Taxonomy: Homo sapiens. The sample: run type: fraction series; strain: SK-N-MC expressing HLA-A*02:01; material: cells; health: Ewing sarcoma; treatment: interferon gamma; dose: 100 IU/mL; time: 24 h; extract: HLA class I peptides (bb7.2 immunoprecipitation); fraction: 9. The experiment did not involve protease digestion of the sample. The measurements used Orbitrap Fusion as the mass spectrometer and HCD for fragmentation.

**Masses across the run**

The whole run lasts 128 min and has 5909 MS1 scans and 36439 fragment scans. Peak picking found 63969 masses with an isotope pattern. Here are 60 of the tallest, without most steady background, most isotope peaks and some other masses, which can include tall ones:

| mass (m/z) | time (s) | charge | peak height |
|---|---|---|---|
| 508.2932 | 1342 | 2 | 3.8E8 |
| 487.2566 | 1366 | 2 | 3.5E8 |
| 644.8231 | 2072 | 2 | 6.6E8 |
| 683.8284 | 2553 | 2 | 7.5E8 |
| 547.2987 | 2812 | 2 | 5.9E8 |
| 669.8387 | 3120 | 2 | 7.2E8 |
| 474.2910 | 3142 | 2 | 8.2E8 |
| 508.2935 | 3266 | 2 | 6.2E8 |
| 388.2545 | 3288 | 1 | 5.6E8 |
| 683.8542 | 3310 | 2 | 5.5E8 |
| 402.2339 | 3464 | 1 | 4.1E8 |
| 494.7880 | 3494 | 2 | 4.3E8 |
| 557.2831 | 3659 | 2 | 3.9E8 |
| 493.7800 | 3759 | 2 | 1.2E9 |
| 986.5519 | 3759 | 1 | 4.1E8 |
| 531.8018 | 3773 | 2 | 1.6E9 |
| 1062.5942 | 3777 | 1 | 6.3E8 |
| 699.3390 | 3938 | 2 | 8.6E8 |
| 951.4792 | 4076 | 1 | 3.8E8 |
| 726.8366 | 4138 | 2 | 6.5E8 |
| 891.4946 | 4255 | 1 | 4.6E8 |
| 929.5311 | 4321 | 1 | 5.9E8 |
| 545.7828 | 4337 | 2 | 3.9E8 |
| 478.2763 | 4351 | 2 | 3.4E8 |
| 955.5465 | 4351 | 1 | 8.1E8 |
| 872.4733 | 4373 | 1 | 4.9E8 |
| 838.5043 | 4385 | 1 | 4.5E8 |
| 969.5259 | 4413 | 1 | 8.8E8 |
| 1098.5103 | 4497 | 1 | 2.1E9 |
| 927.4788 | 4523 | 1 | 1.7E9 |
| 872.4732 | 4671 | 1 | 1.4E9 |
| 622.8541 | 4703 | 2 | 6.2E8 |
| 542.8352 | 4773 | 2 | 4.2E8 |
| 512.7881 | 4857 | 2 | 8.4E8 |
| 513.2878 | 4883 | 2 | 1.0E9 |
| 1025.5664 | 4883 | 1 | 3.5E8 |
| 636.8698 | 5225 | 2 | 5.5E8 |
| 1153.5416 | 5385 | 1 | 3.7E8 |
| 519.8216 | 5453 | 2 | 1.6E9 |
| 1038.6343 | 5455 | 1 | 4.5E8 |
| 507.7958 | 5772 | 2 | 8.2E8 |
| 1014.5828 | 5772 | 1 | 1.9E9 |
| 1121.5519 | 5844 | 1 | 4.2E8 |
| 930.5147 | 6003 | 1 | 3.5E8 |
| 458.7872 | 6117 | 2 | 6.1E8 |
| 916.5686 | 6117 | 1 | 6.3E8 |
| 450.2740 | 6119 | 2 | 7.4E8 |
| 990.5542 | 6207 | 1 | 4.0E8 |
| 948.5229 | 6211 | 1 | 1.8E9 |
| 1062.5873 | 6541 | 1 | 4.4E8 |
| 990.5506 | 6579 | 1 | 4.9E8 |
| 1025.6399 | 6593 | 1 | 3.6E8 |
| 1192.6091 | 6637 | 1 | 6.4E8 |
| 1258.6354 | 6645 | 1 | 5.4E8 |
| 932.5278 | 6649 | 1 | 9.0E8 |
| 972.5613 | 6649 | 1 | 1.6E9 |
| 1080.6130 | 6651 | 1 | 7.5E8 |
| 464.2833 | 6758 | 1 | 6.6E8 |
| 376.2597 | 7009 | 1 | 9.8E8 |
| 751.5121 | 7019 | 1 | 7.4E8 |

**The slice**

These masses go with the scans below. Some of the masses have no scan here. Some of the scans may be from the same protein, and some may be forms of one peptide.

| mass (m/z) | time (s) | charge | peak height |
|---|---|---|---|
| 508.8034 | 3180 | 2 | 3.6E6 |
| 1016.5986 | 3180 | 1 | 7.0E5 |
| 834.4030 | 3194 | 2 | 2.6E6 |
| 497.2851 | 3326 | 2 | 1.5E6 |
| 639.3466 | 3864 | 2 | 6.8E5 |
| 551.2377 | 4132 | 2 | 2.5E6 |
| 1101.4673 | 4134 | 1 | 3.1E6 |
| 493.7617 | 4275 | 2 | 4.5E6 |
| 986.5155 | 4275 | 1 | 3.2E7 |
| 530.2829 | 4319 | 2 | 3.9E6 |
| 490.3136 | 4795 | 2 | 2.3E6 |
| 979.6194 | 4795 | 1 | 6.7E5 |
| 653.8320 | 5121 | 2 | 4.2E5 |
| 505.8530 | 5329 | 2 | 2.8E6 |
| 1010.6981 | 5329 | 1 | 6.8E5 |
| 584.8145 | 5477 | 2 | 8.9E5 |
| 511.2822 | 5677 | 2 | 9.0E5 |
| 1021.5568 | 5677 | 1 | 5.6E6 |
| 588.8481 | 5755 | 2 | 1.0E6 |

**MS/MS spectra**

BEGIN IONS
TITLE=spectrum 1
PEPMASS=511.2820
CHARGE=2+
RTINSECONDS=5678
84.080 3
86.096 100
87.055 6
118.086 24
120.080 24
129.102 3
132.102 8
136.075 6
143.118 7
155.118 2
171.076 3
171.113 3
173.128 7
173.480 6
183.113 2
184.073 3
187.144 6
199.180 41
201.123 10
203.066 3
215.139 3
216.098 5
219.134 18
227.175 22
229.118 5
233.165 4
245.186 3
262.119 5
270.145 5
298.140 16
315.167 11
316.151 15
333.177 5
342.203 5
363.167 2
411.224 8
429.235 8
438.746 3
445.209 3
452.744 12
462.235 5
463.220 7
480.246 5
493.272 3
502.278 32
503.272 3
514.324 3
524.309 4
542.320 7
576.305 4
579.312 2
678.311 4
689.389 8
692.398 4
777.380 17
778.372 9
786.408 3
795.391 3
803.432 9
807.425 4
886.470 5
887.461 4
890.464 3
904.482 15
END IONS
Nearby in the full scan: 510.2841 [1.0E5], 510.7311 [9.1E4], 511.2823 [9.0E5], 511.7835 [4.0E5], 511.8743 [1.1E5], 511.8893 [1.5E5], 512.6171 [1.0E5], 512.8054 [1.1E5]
Annotated peaks: imm L/I 86.096, a2 199.180, parent-H2O++ 502.278, imm F 120.080, y1 118.086, b2 227.175, y2 219.134, y7-H2O 777.380, b8 904.482, y3-NH3 316.151, y3-H2O 315.167, y2-H2O 201.123, b7 803.432, b6 689.389, b4 429.235, b4-H2O 411.224, b5 542.320, y4-NH3 463.220, imm N 87.055, y3 333.177, internal NT 216.098, b8-H2O 886.470, b3 342.203, y4-H2O 462.235, y4 480.246, internal FN 262.119, internal ID 229.118, y5-NH3 576.305, b5-H2O 524.309, a5 514.324, internal DS 203.066, y7 795.391, y8-H2O 890.464, b7-NH3 786.408, internal FNT 363.167
Proposed sequence: IIDSLFNTV
Probability correct: 99%
Protein: UDP-glucose 6-dehydrogenase (UGDH, O60701)

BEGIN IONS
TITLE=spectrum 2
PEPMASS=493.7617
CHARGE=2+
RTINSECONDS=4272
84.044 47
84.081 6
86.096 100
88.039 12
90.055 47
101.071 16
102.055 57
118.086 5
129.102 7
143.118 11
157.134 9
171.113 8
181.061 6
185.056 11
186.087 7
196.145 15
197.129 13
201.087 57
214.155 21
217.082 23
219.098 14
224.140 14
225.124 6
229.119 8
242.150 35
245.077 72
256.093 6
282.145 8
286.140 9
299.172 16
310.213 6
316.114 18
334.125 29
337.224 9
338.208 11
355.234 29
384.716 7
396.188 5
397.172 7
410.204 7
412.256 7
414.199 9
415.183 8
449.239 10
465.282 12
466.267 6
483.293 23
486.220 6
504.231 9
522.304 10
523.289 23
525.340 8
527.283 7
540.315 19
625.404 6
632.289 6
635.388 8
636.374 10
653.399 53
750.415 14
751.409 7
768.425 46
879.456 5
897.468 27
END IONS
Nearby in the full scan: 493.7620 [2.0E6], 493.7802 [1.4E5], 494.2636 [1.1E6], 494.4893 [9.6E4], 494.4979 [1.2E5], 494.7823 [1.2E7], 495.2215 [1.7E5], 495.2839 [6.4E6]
Annotated peaks: imm L/I 86.096, internal DE 245.077, imm E 102.055, y2-H2O 201.087, b6 653.399, imm E-H2O 84.044, y1 90.055, b7 768.425, b2 242.150, b3 355.234, y3 334.125, b8 897.468, b5-NH3 523.289, internal DE-CO 217.082, b4 483.293, a2 214.155, b5 540.315, y3-H2O 316.114, internal LQG 299.172, a1 101.071, b2-H2O 224.140, y2 219.098, b7-H2O 750.415, b4-H2O 465.282, imm D 88.039, b3-NH3 338.208, internal GL-CO 143.118, b6-NH3 636.374, b5-H2O 522.304, internal QGLD 414.199, y5 504.231, internal GLD 286.140, b3-H2O 337.224, internal GLDE 415.183, b6-H2O 635.388, internal LD 229.119, internal GL 171.113, internal LLQG 412.256, internal QG 186.087, y5-H2O 486.220, b4-NH3 466.267, y6 632.289, b2-NH3 225.124, a6 625.404, b8-H2O 879.456
Proposed sequence: QLLQGLDEA
Probability correct: 99%
Protein: Centromere protein F (CENPF, P49454)

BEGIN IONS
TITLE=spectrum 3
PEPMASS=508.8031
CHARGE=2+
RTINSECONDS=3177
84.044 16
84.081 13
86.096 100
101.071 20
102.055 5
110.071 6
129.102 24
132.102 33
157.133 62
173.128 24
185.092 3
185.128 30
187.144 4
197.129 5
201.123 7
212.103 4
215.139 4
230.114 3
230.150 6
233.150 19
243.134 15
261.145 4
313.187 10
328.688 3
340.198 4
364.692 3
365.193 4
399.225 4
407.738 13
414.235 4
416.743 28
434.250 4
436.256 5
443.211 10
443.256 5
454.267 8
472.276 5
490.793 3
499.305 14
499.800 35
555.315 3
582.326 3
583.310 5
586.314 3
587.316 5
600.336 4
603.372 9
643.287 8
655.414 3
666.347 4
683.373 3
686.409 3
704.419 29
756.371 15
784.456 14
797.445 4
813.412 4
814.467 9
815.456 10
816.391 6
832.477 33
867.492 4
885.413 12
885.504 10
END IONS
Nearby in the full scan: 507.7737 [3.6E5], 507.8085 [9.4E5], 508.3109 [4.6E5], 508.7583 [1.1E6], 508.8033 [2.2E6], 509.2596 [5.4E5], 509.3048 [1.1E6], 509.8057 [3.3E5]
Annotated peaks: imm L/I 86.096, a2 157.133, parent-H2O++ 499.800, y7 832.477, y1 132.102, b2 185.128, y6 704.419, y7++ 416.743, imm Q 101.071, y2 233.150, imm E-H2O 84.044, internal LE 243.134, b7 784.456, imm K-NH3 84.081, y7-H2O++ 407.738, b3 313.187, b8 885.504, y7-NH3 815.456, y5 603.372, y7-H2O 814.467, internal TK 230.150, b8++ 443.256, imm E 102.055, internal TKLE 472.276, y2-H2O 215.139, internal QT-H2O 212.103, b8-H2O 867.492, b8-H2O++ 434.250, b4 414.235, b6 655.414, internal QT 230.114, y6-H2O 686.409
Proposed sequence: ALQTKLETL
Probability correct: 99%
Protein: ELKS/Rab6-interacting/CAST family member 1 (ERC1, Q8IUD2) (or a close relative)

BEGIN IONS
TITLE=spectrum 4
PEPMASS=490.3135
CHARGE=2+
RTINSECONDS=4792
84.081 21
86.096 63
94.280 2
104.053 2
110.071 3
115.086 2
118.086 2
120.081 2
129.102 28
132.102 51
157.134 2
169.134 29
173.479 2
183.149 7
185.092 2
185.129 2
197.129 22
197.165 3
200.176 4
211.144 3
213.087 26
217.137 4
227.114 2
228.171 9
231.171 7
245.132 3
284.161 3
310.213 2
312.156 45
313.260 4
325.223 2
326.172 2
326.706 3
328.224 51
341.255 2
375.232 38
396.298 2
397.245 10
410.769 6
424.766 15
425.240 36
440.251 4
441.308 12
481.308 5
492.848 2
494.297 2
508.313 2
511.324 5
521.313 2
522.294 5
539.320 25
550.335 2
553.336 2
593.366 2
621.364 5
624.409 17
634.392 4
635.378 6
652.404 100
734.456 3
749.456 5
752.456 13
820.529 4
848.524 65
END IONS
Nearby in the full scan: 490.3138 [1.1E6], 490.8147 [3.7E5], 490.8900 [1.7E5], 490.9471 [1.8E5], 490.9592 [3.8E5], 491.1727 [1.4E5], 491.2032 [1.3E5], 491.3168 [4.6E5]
Annotated peaks: b6 652.404, b8 848.524, imm L/I 86.096, y3 328.224, y1 132.102, internal VPD 312.156, b7++ 375.232, internal PDVL 425.240, internal VP-CO 169.134, internal PD 213.087, b5 539.320, internal VP 197.129, imm K-NH3 84.081, a6 624.409, b8++ 424.766, y7 752.456, y4 441.308, b2 228.171, y2 231.171, b6-NH3 635.378, internal PDVLPV 621.364, parent-H2O++ 481.308, b5-NH3 522.294, b7 749.456, a5 511.324, a2 200.176, b4 440.251, b6-H2O 634.392, a8 820.529, b2-NH3 211.144, b6++ 326.706, y3-H2O 310.213, internal PD-CO 185.092, b5-H2O 521.313, b3 325.223
Proposed sequence: KVPDVLPVL
Probability correct: 99%
Protein: Elongin-A (ELOA, Q14241)

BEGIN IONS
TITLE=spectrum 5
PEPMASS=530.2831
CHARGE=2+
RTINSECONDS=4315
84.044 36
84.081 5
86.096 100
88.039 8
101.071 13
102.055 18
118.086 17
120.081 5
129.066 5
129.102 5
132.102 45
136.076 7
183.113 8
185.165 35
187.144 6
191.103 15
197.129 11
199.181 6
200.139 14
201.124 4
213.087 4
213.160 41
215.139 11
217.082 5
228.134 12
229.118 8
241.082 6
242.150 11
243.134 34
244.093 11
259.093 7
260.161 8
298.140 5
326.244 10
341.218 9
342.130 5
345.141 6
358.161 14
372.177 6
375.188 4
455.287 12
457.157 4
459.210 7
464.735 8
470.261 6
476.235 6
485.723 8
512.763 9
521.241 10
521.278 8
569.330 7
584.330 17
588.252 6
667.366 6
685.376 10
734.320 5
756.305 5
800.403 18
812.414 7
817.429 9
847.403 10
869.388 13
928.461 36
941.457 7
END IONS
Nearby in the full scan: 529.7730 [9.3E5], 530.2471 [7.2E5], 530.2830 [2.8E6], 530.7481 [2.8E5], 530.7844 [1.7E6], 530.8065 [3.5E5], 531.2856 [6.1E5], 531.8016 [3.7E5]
Annotated peaks: imm L/I 86.096, y1 132.102, b2 213.160, imm E-H2O 84.044, b8 928.461, a2 185.165, y2-NH3 243.134, imm E 102.055, b7 800.403, b5 584.330, y3-NH3 358.161, imm Q 101.071, b4 455.287, internal DQ 244.093, y2-H2O 242.150, b3 326.244, y7 847.403, b6 685.376, imm D 88.039, parent-H2O++ 521.278, y2 260.161, y4-NH3 459.210, internal EE 259.093, b6-H2O 667.366, y4 476.235, internal EE-H2O 241.082, y5-NH3 588.252, internal TDQ 345.141, internal IEE 372.177, internal TD 217.082, y6 734.320, y3 375.188
Proposed sequence: VLIEETDQL
Probability correct: 99%
Protein: Elongin-A (ELOA, Q14241)
Likely interfering peptide: NLIEVNEEV (2+), giving y1 118.086, b2 228.134, b3 341.218, b4 470.261, b5 569.330, b7 812.414, b8 941.457

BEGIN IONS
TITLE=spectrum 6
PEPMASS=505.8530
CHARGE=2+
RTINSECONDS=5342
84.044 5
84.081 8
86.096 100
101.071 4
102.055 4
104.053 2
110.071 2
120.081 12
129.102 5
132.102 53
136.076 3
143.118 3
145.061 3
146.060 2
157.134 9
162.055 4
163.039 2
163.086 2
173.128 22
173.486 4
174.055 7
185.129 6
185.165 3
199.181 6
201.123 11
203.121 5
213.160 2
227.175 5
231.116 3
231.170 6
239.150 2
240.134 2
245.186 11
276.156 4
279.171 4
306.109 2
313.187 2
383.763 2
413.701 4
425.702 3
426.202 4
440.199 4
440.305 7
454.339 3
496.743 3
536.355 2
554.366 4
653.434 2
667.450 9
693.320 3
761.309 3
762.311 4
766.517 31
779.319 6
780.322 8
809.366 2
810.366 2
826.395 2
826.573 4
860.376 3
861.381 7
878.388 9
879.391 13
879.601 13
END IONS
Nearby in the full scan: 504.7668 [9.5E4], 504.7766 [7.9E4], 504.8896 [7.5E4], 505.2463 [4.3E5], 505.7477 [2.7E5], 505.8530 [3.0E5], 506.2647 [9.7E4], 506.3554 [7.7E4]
Annotated peaks: imm L/I 86.096, y1 132.102, b7 766.517, b8 879.601, y2 245.186, a2 157.134, b6 667.450, imm K-NH3 84.081, b8++ 440.305, b2 185.129, imm Q-NH3 84.044, y2-H2O 227.175, b5 554.366, imm Q 101.071, y7 826.573, internal KLLV 454.339, internal LV-CO 185.165, b3 313.187, b7++ 383.763, internal LV 213.160, b5-H2O 536.355
Proposed sequence: ALQKLLVIL
Probability correct: 99%
Protein: Nucleotide exchange factor SIL1 (SIL1, Q9H173)

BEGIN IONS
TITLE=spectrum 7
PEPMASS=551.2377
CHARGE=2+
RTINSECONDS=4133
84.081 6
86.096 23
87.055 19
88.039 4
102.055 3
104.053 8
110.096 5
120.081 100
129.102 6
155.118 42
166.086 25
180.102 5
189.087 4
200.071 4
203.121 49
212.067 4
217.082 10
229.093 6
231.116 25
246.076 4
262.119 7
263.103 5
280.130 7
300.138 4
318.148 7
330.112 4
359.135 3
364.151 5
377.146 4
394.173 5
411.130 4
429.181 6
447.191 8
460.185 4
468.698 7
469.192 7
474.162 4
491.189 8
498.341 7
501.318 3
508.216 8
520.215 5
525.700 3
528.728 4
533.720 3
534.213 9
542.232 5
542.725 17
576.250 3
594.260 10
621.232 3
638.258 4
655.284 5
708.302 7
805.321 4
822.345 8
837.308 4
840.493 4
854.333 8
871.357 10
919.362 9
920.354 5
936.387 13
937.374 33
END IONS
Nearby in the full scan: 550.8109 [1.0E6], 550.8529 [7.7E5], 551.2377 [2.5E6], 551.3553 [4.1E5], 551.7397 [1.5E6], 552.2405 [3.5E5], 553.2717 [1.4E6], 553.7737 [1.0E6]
Annotated peaks: imm F 120.081, a2 203.121, b2 231.116, y1 166.086, imm N 87.055, parent-NH3++ 542.725, b8 936.387, y7 871.357, internal SE 217.082, b5 594.260, b8-NH3 919.362, imm M 104.053, b4 447.191, y4 508.216, y4-NH3 491.189, b7 822.345, y7-NH3 854.333, b6 708.302, y2 280.130, y2-H2O 262.119, b3 318.148, b4-H2O 429.181, internal NN 229.093, y5 655.284, internal SEF 364.151, y3 394.173, y2-NH3 263.103, parent-H2O++ 542.232, y5-NH3 638.258, y3-NH3 377.146, b7-NH3 805.321, internal SE-CO 189.087, b3-H2O 300.138, b5-H2O 576.250, imm E 102.055
Proposed sequence: VMSEFNNNF
Probability correct: 99%
Protein: CD63 antigen (CD63, P08962)

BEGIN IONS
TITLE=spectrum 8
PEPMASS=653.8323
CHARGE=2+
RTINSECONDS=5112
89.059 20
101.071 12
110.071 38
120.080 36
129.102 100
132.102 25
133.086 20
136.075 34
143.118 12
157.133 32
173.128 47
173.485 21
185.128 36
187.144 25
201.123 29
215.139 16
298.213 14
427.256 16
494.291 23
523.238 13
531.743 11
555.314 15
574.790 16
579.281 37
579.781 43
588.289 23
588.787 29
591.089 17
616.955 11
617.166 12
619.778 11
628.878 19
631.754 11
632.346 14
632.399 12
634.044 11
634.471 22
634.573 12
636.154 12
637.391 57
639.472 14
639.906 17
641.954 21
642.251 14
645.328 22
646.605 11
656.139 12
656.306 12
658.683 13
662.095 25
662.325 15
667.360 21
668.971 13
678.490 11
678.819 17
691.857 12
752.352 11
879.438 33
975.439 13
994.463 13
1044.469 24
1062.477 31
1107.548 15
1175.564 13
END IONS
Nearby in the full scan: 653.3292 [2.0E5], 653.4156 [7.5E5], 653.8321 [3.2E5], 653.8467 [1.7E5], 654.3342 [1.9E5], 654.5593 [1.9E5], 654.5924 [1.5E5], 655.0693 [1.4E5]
Annotated peaks: b2 185.128, a2 157.133, b10 1062.477, y1 132.102, b10-H2O 1044.469, b4 427.256, b5 555.314, b3 298.213, b11 1175.564, b9 975.439, imm Q 101.071, y7 752.352
Proposed sequence: ALLEQTGDM(ox)SLL
Probability correct: 99%
Protein: Centromere protein F (CENPF, P49454)

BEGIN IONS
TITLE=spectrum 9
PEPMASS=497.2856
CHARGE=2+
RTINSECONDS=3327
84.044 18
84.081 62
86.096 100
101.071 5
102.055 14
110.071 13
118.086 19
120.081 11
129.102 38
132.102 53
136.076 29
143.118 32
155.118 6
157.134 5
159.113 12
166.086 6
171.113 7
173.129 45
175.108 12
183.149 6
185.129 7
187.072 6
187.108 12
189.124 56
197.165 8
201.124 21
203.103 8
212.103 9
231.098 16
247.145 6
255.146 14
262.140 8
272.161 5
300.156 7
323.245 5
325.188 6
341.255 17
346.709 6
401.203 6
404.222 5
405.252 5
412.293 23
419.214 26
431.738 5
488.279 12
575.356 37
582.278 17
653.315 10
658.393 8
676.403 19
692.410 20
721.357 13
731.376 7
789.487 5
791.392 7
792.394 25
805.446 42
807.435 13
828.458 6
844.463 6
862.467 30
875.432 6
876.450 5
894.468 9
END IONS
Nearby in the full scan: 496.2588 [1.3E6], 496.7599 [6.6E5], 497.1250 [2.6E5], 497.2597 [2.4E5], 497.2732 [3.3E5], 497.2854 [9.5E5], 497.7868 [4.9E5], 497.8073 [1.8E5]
Annotated peaks: imm L/I 86.096, imm K-NH3 84.081, y2 189.124, y1 132.102, b7 805.446, b5 575.356, b8 862.467, imm Y 136.076, y4 419.214, b4 412.293, b6 676.403, imm E-H2O 84.044, y5 582.278, b3 341.255, internal TE 231.098, imm E 102.055, parent-H2O++ 488.279, y6 653.315, internal TE-CO 203.103, b6-H2O 658.393, y3-H2O 300.156, y2-H2O 171.113, internal LA 185.129, y4-H2O 401.203, b8-H2O 844.463, internal EG 187.072, internal LA-CO 157.134, b8++ 431.738, b3-H2O 323.245
Proposed sequence: KVLAYTEGL
Probability correct: 99%
Protein: Neurobeachin (NBEA, Q8NFP9)

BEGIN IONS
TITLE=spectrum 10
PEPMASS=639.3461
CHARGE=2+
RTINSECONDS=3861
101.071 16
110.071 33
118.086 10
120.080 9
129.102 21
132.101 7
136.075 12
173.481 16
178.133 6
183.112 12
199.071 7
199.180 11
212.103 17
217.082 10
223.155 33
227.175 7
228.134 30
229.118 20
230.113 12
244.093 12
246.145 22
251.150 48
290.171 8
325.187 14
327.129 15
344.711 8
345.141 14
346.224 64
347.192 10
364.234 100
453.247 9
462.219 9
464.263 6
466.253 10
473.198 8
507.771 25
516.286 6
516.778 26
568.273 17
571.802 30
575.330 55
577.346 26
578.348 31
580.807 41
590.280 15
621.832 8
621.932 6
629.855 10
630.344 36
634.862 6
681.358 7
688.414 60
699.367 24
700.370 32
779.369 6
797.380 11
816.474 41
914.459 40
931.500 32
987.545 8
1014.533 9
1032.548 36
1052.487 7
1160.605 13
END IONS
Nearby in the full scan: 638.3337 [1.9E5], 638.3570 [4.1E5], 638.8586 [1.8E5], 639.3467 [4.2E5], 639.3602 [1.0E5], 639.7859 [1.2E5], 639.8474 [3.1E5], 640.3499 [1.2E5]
Annotated peaks: b3 364.234, b3-H2O 346.224, b6 688.414, b5 575.330, b2 251.150, b7 816.474, b10++ 580.807, y8 914.459, parent-H2O++ 630.344, b9 1032.548, a2 223.155, imm H 110.071, b8 931.500, y2-H2O 228.134, b10-H2O++ 571.802, b9++ 516.778, b9-H2O++ 507.771, y2 246.145, y2-NH3 229.118, internal PN 212.103, internal PNIQD 568.273, imm Q 101.071, internal QDT-H2O 327.129, y5 590.280, internal IPN 325.187, internal QDT 345.141, b10 1160.605, internal TQ 230.113, internal QD 244.093, internal II-CO 199.180, y3 347.192, b8++ 466.253, internal DT 217.082, y1 118.086, b9-H2O 1014.533, y4 462.219, internal PNIQ 453.247, internal QDTQ 473.198, b6++ 344.711, internal II 227.175, internal DT-H2O 199.071
Proposed sequence: HIIPNIQDTQV
Probability correct: 99%
Protein: Neurobeachin (NBEA, Q8NFP9)
Likely interfering peptide: HLVNLPPSQTGL (2+), giving y1 132.101, y3 290.171, b4 464.263, b5 577.346, y7 699.367

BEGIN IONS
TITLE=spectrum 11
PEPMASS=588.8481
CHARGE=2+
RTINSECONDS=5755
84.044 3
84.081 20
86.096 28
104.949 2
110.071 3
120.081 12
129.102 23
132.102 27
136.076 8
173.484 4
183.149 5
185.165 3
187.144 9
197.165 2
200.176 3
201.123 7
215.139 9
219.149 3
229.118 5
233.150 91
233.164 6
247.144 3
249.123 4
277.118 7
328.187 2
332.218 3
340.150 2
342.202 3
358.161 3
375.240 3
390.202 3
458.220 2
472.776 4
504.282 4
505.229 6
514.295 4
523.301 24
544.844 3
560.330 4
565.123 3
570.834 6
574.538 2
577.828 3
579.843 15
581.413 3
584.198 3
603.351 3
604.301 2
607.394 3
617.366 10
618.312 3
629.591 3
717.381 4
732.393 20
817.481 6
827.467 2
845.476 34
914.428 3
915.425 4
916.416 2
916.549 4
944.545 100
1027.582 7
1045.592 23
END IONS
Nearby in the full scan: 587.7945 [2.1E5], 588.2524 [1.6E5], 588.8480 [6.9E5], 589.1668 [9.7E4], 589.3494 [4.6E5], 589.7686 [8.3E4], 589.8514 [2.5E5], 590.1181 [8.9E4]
Annotated peaks: b8 944.545, y2 233.150, b7 845.476, imm L/I 86.096, y1 132.102, b9++ 523.301, b9 1045.592, imm K-NH3 84.081, b6 732.393, parent-H2O++ 579.843, imm F 120.081, b5 617.366, y2-H2O 215.139, internal FE 277.118, internal VT 201.123, b9-H2O 1027.582, a7 817.481, internal FELD 505.229, internal LD 229.118, b8++ 472.776, b4 504.282, internal FE-CO 249.123, y5 560.330, a8 916.549, b9-H2O++ 514.295, internal FEL 390.202, a2 200.176, y3 332.218, imm E-H2O 84.044, b3 375.240, internal ELD 358.161, internal LDL 342.202, internal VF 247.144, internal VF-CO 219.149, internal DLV 328.187, b7-H2O 827.467, internal ELD-H2O 340.150
Proposed sequence: KVFELDLVTL
Probability correct: 99%
Protein: Centromere protein F (CENPF, P49454)

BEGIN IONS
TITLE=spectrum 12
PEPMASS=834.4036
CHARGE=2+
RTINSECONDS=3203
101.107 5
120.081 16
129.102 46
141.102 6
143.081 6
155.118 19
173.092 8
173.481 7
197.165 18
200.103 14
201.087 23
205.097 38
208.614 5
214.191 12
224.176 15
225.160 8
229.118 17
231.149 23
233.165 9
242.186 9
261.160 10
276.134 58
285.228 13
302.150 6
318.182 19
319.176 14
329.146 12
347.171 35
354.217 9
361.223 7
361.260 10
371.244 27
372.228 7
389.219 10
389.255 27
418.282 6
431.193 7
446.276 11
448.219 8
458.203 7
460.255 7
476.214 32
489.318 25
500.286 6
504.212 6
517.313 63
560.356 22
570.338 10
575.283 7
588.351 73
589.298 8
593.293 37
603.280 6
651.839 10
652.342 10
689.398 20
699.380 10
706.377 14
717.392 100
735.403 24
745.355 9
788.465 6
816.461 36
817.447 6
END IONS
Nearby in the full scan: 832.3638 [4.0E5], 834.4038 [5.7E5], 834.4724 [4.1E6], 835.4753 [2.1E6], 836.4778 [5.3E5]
Annotated peaks: no assignments
Proposed sequence: no peptide assigned

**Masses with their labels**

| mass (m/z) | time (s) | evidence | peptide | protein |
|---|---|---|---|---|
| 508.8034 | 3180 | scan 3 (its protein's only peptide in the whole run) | ALQTKLETL | ERC1 (or a close relative) (rests on one peptide) |
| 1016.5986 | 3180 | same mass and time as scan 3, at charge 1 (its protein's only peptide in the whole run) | ALQTKLETL | ERC1 (or a close relative) (rests on one peptide) |
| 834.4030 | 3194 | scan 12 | unknown | - |
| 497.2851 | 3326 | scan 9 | KVLAYTEGL | NBEA |
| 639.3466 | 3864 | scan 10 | HIIPNIQDTQV | NBEA |
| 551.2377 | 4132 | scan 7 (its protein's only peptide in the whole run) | VMSEFNNNF | CD63 (rests on one peptide) |
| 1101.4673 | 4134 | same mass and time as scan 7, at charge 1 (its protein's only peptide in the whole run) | VMSEFNNNF | CD63 (rests on one peptide) |
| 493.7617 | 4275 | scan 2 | QLLQGLDEA | CENPF |
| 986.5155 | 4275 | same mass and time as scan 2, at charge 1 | QLLQGLDEA | CENPF |
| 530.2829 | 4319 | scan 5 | VLIEETDQL | ELOA |
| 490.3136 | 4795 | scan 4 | KVPDVLPVL | ELOA |
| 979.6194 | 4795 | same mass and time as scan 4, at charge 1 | KVPDVLPVL | ELOA |
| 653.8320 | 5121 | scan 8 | ALLEQTGDM(ox)SLL | CENPF |
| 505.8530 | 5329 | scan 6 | ALQKLLVIL | SIL1 |
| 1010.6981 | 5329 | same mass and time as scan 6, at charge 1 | ALQKLLVIL | SIL1 |
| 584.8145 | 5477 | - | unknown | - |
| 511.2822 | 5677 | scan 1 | IIDSLFNTV | UGDH |
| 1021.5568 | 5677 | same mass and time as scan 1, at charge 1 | IIDSLFNTV | UGDH |
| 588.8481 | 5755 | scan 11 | KVFELDLVTL | CENPF |

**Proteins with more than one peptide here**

- Scans 2, 8 and 11: 3 peptides of Centromere protein F (CENPF, P49454). These scans cover residues 1498-1509, 2199-2208 and 2484-2492 of its 3114 residues.
- Scans 4 and 5: 2 peptides of Elongin-A (ELOA, Q14241). These scans cover residues 475-483 and 598-606 of its 772 residues.
- Scans 9 and 10: 2 peptides of Neurobeachin (NBEA, Q8NFP9). These scans cover residues 1166-1176 and 2195-2203 of its 2946 residues.